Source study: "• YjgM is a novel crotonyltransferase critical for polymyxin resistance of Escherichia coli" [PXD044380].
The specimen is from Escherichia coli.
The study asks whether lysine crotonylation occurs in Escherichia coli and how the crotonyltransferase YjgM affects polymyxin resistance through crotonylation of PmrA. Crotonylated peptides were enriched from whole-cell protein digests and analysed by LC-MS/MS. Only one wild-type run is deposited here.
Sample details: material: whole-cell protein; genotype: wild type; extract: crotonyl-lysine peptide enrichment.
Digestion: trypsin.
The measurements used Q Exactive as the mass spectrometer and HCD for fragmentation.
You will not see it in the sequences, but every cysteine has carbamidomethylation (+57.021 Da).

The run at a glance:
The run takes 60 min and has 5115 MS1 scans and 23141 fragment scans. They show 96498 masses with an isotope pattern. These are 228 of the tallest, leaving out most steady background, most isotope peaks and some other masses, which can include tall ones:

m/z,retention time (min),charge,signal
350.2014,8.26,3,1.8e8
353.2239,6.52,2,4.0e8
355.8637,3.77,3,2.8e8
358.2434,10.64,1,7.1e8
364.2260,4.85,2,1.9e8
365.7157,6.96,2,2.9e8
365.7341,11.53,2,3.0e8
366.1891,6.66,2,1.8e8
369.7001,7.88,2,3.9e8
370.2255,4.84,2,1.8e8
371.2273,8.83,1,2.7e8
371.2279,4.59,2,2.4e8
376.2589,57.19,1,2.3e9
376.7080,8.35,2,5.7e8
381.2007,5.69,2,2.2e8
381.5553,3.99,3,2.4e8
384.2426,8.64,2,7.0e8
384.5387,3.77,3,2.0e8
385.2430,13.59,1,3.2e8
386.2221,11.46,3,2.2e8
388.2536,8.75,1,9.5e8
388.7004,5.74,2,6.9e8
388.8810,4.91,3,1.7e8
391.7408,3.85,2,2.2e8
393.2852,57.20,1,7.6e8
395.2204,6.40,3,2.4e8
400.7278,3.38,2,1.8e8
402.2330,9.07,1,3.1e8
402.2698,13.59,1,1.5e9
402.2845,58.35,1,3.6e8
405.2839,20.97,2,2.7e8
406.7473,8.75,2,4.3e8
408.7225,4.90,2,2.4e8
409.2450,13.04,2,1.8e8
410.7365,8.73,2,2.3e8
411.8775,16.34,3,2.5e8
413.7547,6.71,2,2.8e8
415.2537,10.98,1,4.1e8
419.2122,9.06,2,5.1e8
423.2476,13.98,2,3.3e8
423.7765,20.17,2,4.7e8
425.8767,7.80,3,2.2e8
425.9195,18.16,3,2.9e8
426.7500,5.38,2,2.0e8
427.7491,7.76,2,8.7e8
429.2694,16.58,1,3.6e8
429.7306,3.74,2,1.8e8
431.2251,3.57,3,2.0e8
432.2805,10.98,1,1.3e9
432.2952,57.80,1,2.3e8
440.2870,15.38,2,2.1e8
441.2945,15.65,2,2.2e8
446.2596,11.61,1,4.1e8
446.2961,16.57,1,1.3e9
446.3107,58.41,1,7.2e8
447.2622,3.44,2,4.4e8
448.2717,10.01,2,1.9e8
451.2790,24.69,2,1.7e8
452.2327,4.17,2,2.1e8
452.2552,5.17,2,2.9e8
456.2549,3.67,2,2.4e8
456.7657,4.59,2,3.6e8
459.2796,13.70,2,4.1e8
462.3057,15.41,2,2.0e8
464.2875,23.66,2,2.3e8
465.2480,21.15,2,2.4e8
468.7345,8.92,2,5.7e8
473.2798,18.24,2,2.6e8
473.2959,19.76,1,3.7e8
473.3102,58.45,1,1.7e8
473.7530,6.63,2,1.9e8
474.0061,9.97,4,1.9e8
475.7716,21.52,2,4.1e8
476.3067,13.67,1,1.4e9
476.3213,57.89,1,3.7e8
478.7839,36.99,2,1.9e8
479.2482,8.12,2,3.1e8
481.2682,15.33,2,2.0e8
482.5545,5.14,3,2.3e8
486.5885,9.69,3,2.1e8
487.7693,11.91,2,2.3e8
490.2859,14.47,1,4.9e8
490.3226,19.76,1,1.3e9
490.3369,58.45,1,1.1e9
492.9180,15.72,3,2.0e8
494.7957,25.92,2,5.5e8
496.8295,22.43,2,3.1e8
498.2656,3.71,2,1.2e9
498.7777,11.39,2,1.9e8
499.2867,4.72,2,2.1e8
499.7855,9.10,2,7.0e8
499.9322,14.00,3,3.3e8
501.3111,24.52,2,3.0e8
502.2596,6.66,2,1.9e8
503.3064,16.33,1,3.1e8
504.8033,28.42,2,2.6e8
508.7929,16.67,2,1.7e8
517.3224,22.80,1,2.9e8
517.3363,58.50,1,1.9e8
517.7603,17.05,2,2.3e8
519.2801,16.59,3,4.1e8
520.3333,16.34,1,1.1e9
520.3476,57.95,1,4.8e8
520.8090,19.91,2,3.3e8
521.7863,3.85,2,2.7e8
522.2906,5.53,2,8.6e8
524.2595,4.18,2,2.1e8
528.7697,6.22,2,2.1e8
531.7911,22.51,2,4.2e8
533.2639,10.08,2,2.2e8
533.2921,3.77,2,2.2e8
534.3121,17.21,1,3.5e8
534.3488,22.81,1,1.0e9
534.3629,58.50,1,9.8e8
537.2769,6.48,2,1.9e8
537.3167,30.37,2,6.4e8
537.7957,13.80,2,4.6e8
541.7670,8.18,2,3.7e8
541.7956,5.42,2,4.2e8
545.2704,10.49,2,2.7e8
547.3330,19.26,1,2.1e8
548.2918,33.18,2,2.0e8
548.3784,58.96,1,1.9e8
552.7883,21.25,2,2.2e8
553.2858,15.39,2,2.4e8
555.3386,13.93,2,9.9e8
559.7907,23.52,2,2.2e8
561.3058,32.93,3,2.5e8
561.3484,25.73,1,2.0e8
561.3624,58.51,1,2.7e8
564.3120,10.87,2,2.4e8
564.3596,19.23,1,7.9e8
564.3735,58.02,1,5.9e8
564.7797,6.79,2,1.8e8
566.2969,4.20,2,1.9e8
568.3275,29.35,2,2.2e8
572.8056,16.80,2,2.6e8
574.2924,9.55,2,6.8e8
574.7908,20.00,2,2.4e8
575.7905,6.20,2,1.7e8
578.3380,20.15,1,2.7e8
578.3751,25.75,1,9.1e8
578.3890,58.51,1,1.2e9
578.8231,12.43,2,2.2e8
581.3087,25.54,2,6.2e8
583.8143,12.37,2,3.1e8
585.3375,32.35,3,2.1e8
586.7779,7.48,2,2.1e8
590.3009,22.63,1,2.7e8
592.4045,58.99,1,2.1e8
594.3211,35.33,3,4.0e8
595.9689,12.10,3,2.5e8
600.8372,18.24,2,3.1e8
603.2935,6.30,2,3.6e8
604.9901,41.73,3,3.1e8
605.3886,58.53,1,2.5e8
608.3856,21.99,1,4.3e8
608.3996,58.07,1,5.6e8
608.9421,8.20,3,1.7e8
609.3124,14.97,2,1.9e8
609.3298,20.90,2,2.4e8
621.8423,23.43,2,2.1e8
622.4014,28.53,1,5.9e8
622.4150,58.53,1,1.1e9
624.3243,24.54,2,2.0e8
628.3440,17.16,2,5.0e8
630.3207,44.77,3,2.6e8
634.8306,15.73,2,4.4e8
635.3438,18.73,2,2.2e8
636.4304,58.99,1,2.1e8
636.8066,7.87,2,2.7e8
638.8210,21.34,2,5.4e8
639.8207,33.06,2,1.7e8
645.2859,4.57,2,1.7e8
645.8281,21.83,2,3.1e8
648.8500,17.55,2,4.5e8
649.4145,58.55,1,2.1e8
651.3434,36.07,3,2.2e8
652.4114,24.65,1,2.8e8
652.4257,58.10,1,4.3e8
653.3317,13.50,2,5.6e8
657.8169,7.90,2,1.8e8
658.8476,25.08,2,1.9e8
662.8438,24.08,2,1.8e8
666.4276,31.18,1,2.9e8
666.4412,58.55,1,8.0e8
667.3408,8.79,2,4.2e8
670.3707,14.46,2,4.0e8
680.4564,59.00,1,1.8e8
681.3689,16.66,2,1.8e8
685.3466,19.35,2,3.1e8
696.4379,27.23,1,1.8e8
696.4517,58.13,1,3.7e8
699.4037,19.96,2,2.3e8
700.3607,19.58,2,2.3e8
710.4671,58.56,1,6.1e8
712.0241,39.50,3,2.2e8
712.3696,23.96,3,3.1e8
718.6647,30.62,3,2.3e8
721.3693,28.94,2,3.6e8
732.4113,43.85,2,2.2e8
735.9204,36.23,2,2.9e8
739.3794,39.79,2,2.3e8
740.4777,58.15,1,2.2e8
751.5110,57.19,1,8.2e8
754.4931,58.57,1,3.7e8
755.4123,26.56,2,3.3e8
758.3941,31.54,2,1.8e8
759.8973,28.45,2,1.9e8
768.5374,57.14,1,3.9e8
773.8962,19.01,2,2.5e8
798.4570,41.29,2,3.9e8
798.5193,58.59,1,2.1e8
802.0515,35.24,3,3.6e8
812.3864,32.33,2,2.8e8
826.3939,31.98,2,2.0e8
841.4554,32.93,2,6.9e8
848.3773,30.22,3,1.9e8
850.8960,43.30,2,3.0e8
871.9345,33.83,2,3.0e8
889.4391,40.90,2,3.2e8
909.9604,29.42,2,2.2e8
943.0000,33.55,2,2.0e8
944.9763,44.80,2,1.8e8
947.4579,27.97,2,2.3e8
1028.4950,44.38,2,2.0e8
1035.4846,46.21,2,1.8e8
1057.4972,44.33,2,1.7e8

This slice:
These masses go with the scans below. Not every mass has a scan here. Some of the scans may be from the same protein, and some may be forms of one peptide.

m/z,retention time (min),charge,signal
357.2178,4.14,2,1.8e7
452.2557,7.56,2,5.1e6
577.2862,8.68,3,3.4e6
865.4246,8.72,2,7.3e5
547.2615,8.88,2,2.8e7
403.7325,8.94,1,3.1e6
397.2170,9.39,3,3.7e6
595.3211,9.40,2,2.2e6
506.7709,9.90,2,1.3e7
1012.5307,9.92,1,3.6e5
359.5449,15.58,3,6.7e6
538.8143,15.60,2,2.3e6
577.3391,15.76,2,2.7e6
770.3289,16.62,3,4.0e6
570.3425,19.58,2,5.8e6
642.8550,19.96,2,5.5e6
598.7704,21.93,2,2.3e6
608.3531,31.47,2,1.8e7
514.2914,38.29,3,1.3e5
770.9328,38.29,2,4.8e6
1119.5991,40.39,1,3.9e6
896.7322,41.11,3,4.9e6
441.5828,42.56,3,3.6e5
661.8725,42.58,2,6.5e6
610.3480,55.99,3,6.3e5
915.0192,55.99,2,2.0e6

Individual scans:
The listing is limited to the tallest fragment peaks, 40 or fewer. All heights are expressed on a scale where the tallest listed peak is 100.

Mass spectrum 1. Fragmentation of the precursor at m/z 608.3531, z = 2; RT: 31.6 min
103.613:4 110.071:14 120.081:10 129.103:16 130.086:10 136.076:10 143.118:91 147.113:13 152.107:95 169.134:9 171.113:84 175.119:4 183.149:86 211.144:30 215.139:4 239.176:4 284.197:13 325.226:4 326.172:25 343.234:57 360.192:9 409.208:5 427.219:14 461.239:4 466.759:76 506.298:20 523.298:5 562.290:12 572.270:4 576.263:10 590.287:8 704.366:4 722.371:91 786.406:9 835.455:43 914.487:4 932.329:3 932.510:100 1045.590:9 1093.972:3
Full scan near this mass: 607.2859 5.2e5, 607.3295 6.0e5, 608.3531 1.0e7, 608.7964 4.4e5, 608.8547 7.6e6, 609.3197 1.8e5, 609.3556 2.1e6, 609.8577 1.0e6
Peaks accounted for: 129.10 is y1-H2O, 130.09 is y1-NH3, 136.08 is imm Y, 143.12 is a2, 147.11 is y1, 171.11 is b2, 183.15 is int. LP-CO, 211.14 is int. LP, 284.20 is b3, 325.23 is y2-H2O, 326.17 is int. PID, 343.23 is y2, 360.19 is int. YK[Crotonyl], 427.22 is int. PIDT, 461.24 is int. TYK[Crotonyl], 466.76 is y7^2, 506.30 is y3, 523.30 is y8^2, 576.26 is int. DTYK[Crotonyl], 704.37 is y5-H2O, 722.37 is y5, 786.41 is int. PIDTYK[Crotonyl], 835.46 is y6, 914.49 is y7-H2O, 932.51 is y7, 1045.59 is y8
Peptide: GILPIDTYK[Crotonyl]K
Est. probability: 0.99
Could also be: none in contention
Protein: Ribonucleoside-diphosphate reductase 1 subunit alpha (nrdA, P00452)

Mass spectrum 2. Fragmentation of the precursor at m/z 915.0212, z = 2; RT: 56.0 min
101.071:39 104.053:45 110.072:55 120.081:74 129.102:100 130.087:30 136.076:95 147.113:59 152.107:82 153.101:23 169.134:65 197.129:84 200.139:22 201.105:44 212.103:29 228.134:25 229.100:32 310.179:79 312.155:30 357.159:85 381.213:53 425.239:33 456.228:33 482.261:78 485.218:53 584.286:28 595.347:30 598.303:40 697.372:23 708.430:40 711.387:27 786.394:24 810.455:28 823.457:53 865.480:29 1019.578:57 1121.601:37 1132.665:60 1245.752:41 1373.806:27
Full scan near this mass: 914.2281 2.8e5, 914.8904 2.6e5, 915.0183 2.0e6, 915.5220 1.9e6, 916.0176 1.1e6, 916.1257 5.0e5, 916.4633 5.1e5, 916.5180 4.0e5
Peaks accounted for: 101.07 is imm Q, 104.05 is imm M, 129.10 is y1-H2O, 130.09 is y1-NH3, 136.08 is imm Y, 147.11 is y1, 169.13 is a2, 197.13 is b2, 201.11 is int. PM-CO, 229.10 is int. PM, 310.18 is y2, 312.16 is int. K[Crotonyl]D, 357.16 is int. PMQ, 381.21 is y3, 425.24 is int. LK[Crotonyl]D, 456.23 is b4, 482.26 is y4, 485.22 is int. PMQQ, 584.29 is b5, 595.35 is y5, 598.30 is int. PMQQL, 697.37 is b6, 708.43 is y6, 711.39 is int. PMQQLL, 810.46 is b7, 823.46 is y7, 865.48 is y14^2, 1019.58 is y8, 1121.60 is b9, 1132.67 is y9, 1245.75 is y10, 1373.81 is y11
Peptide: VPMQQLLK[Crotonyl]DLLTAYK
Est. probability: 0.90
Could also be: none in contention
Protein: Ribonucleoside-diphosphate reductase 1 subunit alpha (nrdA, P00452)

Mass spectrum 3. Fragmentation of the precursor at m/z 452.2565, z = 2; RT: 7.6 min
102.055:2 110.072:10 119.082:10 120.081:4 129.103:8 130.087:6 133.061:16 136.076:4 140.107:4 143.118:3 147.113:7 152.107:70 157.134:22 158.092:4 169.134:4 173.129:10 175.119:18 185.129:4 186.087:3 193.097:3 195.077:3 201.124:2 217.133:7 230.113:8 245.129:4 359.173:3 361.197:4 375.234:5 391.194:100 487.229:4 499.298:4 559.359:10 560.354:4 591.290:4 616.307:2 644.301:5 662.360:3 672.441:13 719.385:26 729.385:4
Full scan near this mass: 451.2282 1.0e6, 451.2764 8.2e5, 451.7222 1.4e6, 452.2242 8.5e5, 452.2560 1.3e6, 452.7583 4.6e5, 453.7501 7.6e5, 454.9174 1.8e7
Peaks accounted for: 136.08 is imm Y, 157.13 is a2, 158.09 is y1-NH3, 175.12 is y1, 185.13 is b2, 499.30 is y3, 662.36 is y4, 719.39 is y5, 729.39 is b6
Peptide: AIGYK[Crotonyl]QR
Est. probability: 0.98
Could also be: none in contention
Protein: Protease 7 (ompT, P09169)

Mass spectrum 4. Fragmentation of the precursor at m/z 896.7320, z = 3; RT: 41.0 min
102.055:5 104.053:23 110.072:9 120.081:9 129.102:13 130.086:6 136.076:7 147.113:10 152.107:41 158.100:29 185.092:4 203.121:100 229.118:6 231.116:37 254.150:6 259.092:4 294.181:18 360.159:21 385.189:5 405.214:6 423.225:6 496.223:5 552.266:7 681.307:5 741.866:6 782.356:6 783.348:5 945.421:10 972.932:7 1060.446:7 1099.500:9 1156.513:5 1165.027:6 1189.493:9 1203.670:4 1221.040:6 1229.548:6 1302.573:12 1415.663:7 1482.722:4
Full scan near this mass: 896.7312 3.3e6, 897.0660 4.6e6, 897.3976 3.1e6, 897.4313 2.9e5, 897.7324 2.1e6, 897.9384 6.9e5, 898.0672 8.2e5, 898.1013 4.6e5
Peaks accounted for: 102.06 is imm E, 104.05 is imm M, 110.07 is imm H, 120.08 is imm F, 129.10 is y1-H2O, 130.09 is y1-NH3, 136.08 is imm Y, 147.11 is y1, 203.12 is a2, 229.12 is int. VE, 231.12 is b2, 254.15 is int. GK[Crotonyl], 259.09 is int. EE, 294.18 is y2, 360.16 is b3, 385.19 is int. MGK[Crotonyl], 405.21 is y3-H2O, 423.23 is y3, 552.27 is y4, 681.31 is y5, 782.36 is y6, 945.42 is y7, 972.93 is y15^2, 1060.45 is y8, 1099.50 is y17^2, 1156.51 is y18-NH3^2, 1165.03 is y18^2, 1189.49 is y9, 1229.55 is y19^2, 1302.57 is y10, 1415.66 is y11
Peptide: MVEMGK[Crotonyl]YDNHLLEDYTEEEFK
Est. probability: 0.99
Could also be: none in contention
Protein: Ribonucleoside-diphosphate reductase 1 subunit alpha (nrdA, P00452)

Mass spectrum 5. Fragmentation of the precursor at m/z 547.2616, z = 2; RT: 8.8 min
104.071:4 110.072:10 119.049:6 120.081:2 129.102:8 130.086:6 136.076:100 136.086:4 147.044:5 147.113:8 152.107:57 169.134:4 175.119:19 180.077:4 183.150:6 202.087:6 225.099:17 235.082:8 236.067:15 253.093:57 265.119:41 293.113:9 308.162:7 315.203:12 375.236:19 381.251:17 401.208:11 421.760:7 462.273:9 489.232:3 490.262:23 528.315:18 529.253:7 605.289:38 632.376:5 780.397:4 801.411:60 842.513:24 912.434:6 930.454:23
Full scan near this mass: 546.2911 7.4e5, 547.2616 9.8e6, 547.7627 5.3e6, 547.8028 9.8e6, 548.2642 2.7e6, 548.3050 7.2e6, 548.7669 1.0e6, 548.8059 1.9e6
Peaks accounted for: 136.08 is imm Y, 175.12 is y1, 265.12 is a2, 293.11 is b2, 375.24 is y3, 401.21 is y6^2, 489.23 is b3, 490.26 is y4, 605.29 is y5, 801.41 is y6, 912.43 is y7-H2O, 930.45 is y7
Peptide: YEK[Crotonyl]DDSIR
Est. probability: 0.99
Could also be: none in contention
Protein: Ribonucleoside-diphosphate reductase 1 subunit alpha (nrdA, P00452)

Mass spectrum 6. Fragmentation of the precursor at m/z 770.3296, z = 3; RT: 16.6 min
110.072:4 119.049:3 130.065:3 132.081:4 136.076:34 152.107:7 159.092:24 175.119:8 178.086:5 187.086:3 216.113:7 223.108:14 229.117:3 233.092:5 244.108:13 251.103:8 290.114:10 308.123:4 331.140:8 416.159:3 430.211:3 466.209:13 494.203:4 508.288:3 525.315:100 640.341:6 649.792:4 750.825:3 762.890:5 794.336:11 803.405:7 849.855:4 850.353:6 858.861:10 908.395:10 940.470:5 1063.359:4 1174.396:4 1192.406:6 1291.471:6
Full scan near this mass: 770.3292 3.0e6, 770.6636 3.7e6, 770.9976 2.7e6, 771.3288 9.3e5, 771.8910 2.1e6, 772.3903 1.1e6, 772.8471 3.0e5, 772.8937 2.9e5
Peaks accounted for: 110.07 is imm H, 136.08 is imm Y, 159.09 is imm W, 175.12 is y1, 216.11 is int. GW-CO, 223.11 is a2, 229.12 is int. VE, 233.09 is b2-H2O, 244.11 is int. GW, 251.10 is b2, 290.11 is b3-H2O, 308.12 is b3, 331.14 is int. SGW, 416.16 is int. HYD, 430.21 is int. SGWV, 466.21 is a4, 494.20 is b4, 508.29 is y4-NH3, 525.32 is y4, 640.34 is y5, 649.79 is y10^2, 750.83 is y12^2, 794.34 is y13^2, 803.41 is y6, 849.86 is y14-H2O^2, 850.35 is y14-NH3^2, 858.86 is y14^2, 908.40 is y15^2, 940.47 is y7
Peptide: YSGWVESSDNDEHYDPGK[Crotonyl]R
Est. probability: 0.99
Could also be: none in contention
Protein: Protease 7 (ompT, P09169)

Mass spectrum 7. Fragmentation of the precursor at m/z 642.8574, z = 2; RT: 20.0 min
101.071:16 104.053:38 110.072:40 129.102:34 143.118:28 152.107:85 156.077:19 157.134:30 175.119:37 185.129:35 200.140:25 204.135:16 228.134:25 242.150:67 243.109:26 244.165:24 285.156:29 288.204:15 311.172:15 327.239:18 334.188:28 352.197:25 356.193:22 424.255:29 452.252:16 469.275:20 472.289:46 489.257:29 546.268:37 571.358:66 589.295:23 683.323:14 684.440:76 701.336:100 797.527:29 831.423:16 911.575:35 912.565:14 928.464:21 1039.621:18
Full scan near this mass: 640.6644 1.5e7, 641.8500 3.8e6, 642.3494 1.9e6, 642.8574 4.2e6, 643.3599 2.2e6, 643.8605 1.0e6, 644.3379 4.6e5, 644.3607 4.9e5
Peaks accounted for: 101.07 is imm Q, 104.05 is imm M, 175.12 is y1, 356.19 is int. QNL, 469.28 is int. QNLL, 472.29 is y3, 571.36 is y4, 684.44 is y5, 797.53 is y6, 911.58 is y7, 1039.62 is y8
Peptide: MNQNLLVTK[Crotonyl]R
Est. probability: 0.99
Could also be: none in contention
Protein: Ribonucleoside-diphosphate reductase 1 subunit alpha (nrdA, P00452)

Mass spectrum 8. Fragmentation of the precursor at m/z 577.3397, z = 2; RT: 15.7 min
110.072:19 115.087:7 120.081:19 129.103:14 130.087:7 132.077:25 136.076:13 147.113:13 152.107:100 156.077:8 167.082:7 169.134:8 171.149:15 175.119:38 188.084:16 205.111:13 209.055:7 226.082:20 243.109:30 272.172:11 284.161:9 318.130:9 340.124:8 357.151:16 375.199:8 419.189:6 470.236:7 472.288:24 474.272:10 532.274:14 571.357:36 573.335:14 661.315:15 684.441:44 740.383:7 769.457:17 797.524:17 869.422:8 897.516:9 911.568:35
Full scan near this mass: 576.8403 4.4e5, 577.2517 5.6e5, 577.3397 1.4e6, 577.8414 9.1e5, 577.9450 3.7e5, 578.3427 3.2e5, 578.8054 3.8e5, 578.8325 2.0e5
Compared with scan 7, this peptide measures about 131.04 Da lighter. Recurring here: scan 7's y1, y3, y4, y5, y6 and y7.
Peaks accounted for: 175.12 is y1, 226.08 is b2-NH3, 243.11 is b2, 340.12 is b3-NH3, 357.15 is b3, 470.24 is b4, 472.29 is y3, 571.36 is y4, 684.44 is y5, 797.52 is y6, 911.57 is y7
Peptide: NQNLLVTK[Crotonyl]R
Est. probability: 0.99
Could also be: none in contention
Protein: Ribonucleoside-diphosphate reductase 1 subunit alpha (nrdA, P00452)

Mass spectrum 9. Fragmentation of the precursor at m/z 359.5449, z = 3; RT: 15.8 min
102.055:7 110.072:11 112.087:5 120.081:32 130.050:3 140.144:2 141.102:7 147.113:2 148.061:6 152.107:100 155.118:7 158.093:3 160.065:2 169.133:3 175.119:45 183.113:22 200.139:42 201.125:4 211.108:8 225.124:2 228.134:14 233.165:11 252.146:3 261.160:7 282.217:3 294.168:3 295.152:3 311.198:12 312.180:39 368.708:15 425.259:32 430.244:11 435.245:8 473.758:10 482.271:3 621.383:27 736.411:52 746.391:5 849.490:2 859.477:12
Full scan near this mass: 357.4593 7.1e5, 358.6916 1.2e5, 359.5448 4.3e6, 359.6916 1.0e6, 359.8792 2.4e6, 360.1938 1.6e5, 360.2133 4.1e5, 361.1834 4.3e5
Peaks accounted for: 110.07 is imm H, 112.09 is imm R-NH3, 158.09 is y1-NH3, 175.12 is y1, 200.14 is a2, 211.11 is b2-NH3, 228.13 is b2, 294.17 is y2-H2O, 295.15 is y2-NH3, 311.20 is y4^2, 312.18 is y2, 368.71 is y5^2, 425.26 is y3, 473.76 is y7-NH3^2, 482.27 is y7^2, 621.38 is y4, 736.41 is y5, 849.49 is y6
Peptide: INLDK[Crotonyl]IHR
Est. probability: 0.99
Could also be: none in contention
Protein: Ribonucleoside-diphosphate reductase 1 subunit alpha (nrdA, P00452)

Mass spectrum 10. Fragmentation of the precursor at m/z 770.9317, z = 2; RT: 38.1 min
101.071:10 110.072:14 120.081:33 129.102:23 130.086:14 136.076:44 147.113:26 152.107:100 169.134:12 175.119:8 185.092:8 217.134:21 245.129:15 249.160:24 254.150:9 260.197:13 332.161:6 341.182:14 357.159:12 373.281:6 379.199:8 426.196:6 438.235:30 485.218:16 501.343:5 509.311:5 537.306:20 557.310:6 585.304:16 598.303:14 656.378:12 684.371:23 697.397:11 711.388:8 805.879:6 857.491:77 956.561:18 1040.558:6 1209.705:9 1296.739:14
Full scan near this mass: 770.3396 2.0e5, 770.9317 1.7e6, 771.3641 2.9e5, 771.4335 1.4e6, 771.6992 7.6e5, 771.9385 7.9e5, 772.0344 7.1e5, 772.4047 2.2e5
Peaks accounted for: 101.07 is imm Q, 120.08 is imm F, 129.10 is y1-H2O, 130.09 is y1-NH3, 147.11 is y1, 185.09 is int. PS, 217.13 is a2, 245.13 is b2, 254.15 is int. GK[Crotonyl], 260.20 is y2, 332.16 is b3, 341.18 is int. SGK[Crotonyl], 357.16 is int. PMQ, 373.28 is y3, 438.24 is int. PSGK[Crotonyl], 485.22 is int. PMQQ, 501.34 is y4, 537.31 is int. PSGK[Crotonyl]V, 557.31 is a5, 585.30 is b5, 598.30 is int. PMQQL, 656.38 is a6, 684.37 is b6, 697.40 is y12^2, 711.39 is int. PMQQLL, 857.49 is y7, 956.56 is y8, 1209.71 is y10, 1296.74 is y11
Peptide: FPSGK[Crotonyl]VPMQQLLK
Est. probability: 0.99
Could also be: none in contention
Protein: Ribonucleoside-diphosphate reductase 1 subunit alpha (nrdA, P00452)

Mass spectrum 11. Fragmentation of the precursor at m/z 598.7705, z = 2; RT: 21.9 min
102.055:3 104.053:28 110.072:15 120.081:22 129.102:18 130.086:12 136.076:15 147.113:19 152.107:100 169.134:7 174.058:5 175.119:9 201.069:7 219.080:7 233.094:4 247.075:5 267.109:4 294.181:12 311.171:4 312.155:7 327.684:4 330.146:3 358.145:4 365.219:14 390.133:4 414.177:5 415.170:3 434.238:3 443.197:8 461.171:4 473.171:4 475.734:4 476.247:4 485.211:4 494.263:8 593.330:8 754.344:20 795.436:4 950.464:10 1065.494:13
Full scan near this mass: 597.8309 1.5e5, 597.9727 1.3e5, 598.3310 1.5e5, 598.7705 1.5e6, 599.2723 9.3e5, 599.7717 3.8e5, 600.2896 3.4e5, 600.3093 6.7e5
Peaks accounted for: nothing assigned
Peptide: no reliable match

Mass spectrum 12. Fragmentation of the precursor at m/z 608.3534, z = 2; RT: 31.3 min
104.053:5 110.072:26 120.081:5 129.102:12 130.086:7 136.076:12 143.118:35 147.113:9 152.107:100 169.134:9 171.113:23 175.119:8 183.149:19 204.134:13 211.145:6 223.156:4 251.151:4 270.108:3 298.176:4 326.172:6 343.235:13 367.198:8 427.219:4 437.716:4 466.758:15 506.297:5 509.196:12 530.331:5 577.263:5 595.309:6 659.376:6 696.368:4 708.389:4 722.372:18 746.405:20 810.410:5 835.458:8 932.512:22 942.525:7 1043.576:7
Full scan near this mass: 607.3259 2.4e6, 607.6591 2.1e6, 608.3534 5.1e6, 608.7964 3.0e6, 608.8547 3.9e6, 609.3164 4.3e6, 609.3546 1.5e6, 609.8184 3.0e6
Same precursor as scan 1 and at about the same time. Shared peaks include that scan's b2, y1, y2, y3, y5, y6, y7 and y7^2.
Peaks accounted for: 129.10 is y1-H2O, 130.09 is y1-NH3, 136.08 is imm Y, 143.12 is a2, 147.11 is y1, 171.11 is b2, 326.17 is int. PID, 343.24 is y2, 427.22 is int. PIDT, 466.76 is y7^2, 506.30 is y3, 722.37 is y5, 835.46 is y6, 932.51 is y7
Peptide: GILPIDTYK[Crotonyl]K
Est. probability: 0.99
Could also be: none in contention
Protein: Ribonucleoside-diphosphate reductase 1 subunit alpha (nrdA, P00452)

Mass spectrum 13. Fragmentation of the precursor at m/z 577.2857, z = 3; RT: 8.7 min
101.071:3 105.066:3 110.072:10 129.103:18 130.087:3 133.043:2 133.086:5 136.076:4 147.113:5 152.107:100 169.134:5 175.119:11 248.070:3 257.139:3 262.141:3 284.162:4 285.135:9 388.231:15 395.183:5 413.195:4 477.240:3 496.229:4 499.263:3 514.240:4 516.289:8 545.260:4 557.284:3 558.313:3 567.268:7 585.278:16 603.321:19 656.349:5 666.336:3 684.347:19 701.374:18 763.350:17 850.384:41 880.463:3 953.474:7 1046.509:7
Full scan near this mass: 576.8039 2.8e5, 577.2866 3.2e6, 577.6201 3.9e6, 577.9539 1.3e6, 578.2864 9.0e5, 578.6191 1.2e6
Peaks accounted for: 101.07 is imm Q, 110.07 is imm H, 133.04 is imm C(cam), 175.12 is y1, 248.07 is int. SC, 257.14 is a2, 284.16 is int. K[Crotonyl]S, 285.14 is b2, 388.23 is y4, 395.18 is b3-H2O, 413.20 is b3, 496.23 is b4-H2O, 499.26 is y5-NH3, 514.24 is b4, 516.29 is y5, 557.28 is a5, 567.27 is b5-H2O, 585.28 is b5, 603.32 is y6, 656.35 is a6, 666.34 is b6-H2O, 684.35 is b6, 763.35 is y7, 850.38 is y8, 880.46 is b7, 1046.51 is y9
Peptide: HFQTAVK[Crotonyl]SCSQGGVR
Est. probability: 0.99
Could also be: none in contention
Protein: Ribonucleoside-diphosphate reductase 1 subunit alpha (nrdA, P00452)

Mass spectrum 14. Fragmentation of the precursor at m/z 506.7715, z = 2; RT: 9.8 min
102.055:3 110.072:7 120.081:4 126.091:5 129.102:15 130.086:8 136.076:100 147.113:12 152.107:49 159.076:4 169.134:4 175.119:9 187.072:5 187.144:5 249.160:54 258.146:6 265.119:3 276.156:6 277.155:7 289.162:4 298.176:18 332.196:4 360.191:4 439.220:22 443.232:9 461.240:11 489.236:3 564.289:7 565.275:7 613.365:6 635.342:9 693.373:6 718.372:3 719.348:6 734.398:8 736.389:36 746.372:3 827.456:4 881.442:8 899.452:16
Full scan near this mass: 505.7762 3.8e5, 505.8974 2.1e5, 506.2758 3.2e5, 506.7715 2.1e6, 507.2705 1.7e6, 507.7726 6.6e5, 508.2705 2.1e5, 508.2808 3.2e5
Peaks accounted for: 102.06 is imm E, 129.10 is y1-H2O, 130.09 is y1-NH3, 136.08 is imm Y, 147.11 is y1, 249.16 is a2, 258.15 is y2-H2O, 265.12 is int. YT, 276.16 is y2, 277.16 is b2, 298.18 is int. TK[Crotonyl], 360.19 is b3-H2O, 439.22 is y3, 443.23 is int. YTK[Crotonyl]-H2O, 461.24 is int. YTK[Crotonyl], 489.24 is int. K[Crotonyl]YE, 635.34 is y4, 736.39 is y5, 881.44 is y6-H2O, 899.45 is y6
Peptide: LYTK[Crotonyl]YEK
Est. probability: 0.99
Could also be: none in contention
Protein: Ribonucleoside-diphosphate reductase 1 subunit alpha (nrdA, P00452)

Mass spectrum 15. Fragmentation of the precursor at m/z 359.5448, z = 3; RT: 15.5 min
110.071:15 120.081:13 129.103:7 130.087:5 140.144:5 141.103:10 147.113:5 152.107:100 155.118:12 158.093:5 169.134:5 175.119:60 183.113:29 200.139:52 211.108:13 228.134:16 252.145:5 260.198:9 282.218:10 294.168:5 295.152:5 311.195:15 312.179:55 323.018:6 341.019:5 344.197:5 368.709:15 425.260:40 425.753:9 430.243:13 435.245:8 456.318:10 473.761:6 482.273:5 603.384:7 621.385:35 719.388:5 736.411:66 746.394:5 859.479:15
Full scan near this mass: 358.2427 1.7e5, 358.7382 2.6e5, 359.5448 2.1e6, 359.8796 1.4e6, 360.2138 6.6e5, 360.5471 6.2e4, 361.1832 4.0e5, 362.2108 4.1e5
The same precursor as scan 9 and at about the same time. Shared peaks include that scan's y1, y2, y3, y4, y4^2, y5, y5^2 and y7^2.
Peaks accounted for: 110.07 is imm H, 158.09 is y1-NH3, 175.12 is y1, 200.14 is a2, 211.11 is b2-NH3, 228.13 is b2, 294.17 is y2-H2O, 295.15 is y2-NH3, 311.20 is y4^2, 312.18 is y2, 368.71 is y5^2, 425.26 is y3, 473.76 is y7-NH3^2, 482.27 is y7^2, 621.39 is y4, 719.39 is y5-NH3, 736.41 is y5
Peptide: INLDK[Crotonyl]IHR
Est. probability: 0.99
Could also be: none in contention
Protein: Ribonucleoside-diphosphate reductase 1 subunit alpha (nrdA, P00452)

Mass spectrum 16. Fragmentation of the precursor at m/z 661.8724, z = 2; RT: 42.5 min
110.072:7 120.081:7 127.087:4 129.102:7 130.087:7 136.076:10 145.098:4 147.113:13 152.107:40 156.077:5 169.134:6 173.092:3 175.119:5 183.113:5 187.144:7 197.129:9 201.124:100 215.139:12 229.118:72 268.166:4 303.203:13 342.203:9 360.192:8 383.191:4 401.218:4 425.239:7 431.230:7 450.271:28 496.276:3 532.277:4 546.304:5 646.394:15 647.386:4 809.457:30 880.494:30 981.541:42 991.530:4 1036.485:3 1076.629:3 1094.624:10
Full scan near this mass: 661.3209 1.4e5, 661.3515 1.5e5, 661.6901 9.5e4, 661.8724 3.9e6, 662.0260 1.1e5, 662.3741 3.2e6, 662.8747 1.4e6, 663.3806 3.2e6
Peaks accounted for: 120.08 is imm F, 129.10 is y1-H2O, 130.09 is y1-NH3, 136.08 is imm Y, 145.10 is int. TA-CO, 147.11 is y1, 173.09 is int. TA, 187.14 is int. LT-CO, 197.13 is int. LT-H2O, 201.12 is a2, 215.14 is int. LT, 229.12 is b2, 303.20 is y3, 342.20 is b3, 360.19 is int. YK[Crotonyl], 401.22 is int. K[Crotonyl]FG, 425.24 is b4-H2O, 431.23 is int. AYK[Crotonyl], 450.27 is y4, 496.28 is b5-H2O, 532.28 is int. TAYK[Crotonyl], 646.39 is y5, 809.46 is y6, 880.49 is y7, 981.54 is y8, 1094.62 is y9
Peptide: DLLTAYK[Crotonyl]FGVK
Est. probability: 0.99
Could also be: none in contention
Protein: Ribonucleoside-diphosphate reductase 1 subunit alpha (nrdA, P00452)

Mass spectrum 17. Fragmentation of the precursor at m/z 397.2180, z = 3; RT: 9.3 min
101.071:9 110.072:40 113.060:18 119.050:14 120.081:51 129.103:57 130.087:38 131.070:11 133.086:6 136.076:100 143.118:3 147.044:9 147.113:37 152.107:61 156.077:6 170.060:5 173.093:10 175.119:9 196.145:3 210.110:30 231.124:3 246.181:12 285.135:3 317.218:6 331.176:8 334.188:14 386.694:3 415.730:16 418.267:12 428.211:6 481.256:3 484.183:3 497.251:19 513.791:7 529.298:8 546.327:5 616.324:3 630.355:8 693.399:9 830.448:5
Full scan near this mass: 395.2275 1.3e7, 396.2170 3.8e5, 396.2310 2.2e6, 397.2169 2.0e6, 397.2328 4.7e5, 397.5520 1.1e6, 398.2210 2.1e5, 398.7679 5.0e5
Peaks accounted for: 101.07 is imm Q, 110.07 is imm H, 120.08 is imm F, 129.10 is y1-H2O, 130.09 is y1-NH3, 136.08 is imm Y, 147.11 is y1, 173.09 is int. TA, 246.18 is y2, 285.14 is int. HF, 317.22 is y3, 334.19 is int. K[Crotonyl]H, 386.69 is b5^2, 415.73 is y7^2, 418.27 is y4, 428.21 is b6-H2O^2, 481.26 is int. K[Crotonyl]HF, 497.25 is b3, 513.79 is y8^2, 529.30 is y5-NH3, 546.33 is y5, 693.40 is y6, 830.45 is y7
Peptide: YK[Crotonyl]HFQTAVK
Est. probability: 0.90
Could also be: none in contention
Protein: Ribonucleoside-diphosphate reductase 1 subunit alpha (nrdA, P00452)

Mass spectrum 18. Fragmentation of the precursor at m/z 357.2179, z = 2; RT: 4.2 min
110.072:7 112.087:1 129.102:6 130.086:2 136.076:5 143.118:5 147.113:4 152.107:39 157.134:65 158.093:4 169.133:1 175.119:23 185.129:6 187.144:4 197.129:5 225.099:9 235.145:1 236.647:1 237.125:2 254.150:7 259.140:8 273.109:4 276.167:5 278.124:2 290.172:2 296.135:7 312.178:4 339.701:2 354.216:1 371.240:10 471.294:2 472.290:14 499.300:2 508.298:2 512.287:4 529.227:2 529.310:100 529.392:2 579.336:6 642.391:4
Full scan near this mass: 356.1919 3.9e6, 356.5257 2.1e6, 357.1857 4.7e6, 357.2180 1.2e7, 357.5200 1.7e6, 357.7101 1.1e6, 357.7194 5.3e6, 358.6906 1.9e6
Peaks accounted for: 112.09 is imm R-NH3, 157.13 is a2, 158.09 is y1-NH3, 175.12 is y1, 185.13 is b2, 236.65 is y4^2, 472.29 is y4, 512.29 is y5-NH3, 529.31 is y5, 642.39 is y6
Peptide: ALGSPIR
Est. probability: 0.65
Could also be: another sequence or form [0.35]
Protein: Ribonucleoside-diphosphate reductase 1 subunit alpha (nrdA, P00452), if the peptide is right

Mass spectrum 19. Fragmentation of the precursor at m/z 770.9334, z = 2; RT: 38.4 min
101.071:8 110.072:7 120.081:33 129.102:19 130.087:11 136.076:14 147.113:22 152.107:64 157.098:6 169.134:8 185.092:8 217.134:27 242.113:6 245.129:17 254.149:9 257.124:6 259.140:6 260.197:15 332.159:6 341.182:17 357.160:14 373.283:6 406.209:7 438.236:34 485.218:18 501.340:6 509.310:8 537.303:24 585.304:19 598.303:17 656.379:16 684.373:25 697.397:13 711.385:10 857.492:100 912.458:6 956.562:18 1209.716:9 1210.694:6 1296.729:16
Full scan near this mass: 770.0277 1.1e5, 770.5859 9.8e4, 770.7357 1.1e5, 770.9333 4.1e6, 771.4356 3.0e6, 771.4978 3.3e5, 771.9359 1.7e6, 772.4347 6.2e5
The same precursor as scan 10 and at about the same time. The peaks in common include that scan's y1, y2, y3, y4, y7, y8, y11 and y12^2.
Peaks accounted for: 101.07 is imm Q, 120.08 is imm F, 129.10 is y1-H2O, 130.09 is y1-NH3, 147.11 is y1, 157.10 is int. PS-CO, 185.09 is int. PS, 217.13 is a2, 242.11 is int. PSG, 245.13 is b2, 254.15 is int. GK[Crotonyl], 257.12 is int. QQ, 260.20 is y2, 332.16 is b3, 341.18 is int. SGK[Crotonyl], 357.16 is int. PMQ, 373.28 is y3, 438.24 is int. PSGK[Crotonyl], 485.22 is int. PMQQ, 501.34 is y4, 537.30 is int. PSGK[Crotonyl]V, 585.30 is b5, 598.30 is int. PMQQL, 656.38 is a6, 684.37 is b6, 697.40 is y12^2, 711.39 is int. PMQQLL, 857.49 is y7, 912.46 is b8, 956.56 is y8, 1296.73 is y11
Peptide: FPSGK[Crotonyl]VPMQQLLK
Est. probability: 0.99
Could also be: none in contention
Protein: Ribonucleoside-diphosphate reductase 1 subunit alpha (nrdA, P00452)

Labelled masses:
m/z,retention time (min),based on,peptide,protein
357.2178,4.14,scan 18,ALGSPIR (uncertain),"nrdA, if the peptide is right"
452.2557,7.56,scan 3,AIGYK[Crotonyl]QR,ompT
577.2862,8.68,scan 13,HFQTAVK[Crotonyl]SCSQGGVR,nrdA
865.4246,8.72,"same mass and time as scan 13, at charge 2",HFQTAVK[Crotonyl]SCSQGGVR,nrdA
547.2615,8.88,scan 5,YEK[Crotonyl]DDSIR,nrdA
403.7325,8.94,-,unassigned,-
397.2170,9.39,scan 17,YK[Crotonyl]HFQTAVK,nrdA
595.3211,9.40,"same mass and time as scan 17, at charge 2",YK[Crotonyl]HFQTAVK,nrdA
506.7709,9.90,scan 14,LYTK[Crotonyl]YEK,nrdA
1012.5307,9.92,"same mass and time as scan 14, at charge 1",LYTK[Crotonyl]YEK,nrdA
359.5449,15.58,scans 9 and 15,INLDK[Crotonyl]IHR,nrdA
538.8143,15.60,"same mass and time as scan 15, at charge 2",INLDK[Crotonyl]IHR,nrdA
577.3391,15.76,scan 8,NQNLLVTK[Crotonyl]R,nrdA
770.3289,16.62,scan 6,YSGWVESSDNDEHYDPGK[Crotonyl]R,ompT
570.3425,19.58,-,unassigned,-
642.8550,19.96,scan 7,MNQNLLVTK[Crotonyl]R,nrdA
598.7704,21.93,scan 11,unassigned,-
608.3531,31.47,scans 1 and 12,GILPIDTYK[Crotonyl]K,nrdA
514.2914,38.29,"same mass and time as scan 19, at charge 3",FPSGK[Crotonyl]VPMQQLLK,nrdA
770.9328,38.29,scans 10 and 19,FPSGK[Crotonyl]VPMQQLLK,nrdA
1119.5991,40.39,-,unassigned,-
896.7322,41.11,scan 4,MVEMGK[Crotonyl]YDNHLLEDYTEEEFK,nrdA
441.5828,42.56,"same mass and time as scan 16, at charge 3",DLLTAYK[Crotonyl]FGVK,nrdA
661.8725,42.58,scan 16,DLLTAYK[Crotonyl]FGVK,nrdA
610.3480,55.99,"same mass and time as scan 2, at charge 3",VPMQQLLK[Crotonyl]DLLTAYK,nrdA
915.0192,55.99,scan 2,VPMQQLLK[Crotonyl]DLLTAYK,nrdA

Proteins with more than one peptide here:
- Scans 1, 2, 4, 5, 7, 8, 9, 10, 12, 13, 14, 15, 16, 17 and 19: 12 peptides of Ribonucleoside-diphosphate reductase 1 subunit alpha (nrdA, P00452). These scans cover residues 1-10, 17-24, 109-129, 282-298, 378-389, 576-585 and 704-727 of its 761 residues. Scan 18 may belong here too.
- Scans 3 and 6: 2 peptides of Protease 7 (ompT, P09169). These scans cover residues 189-195 and 220-238 of its 317 residues.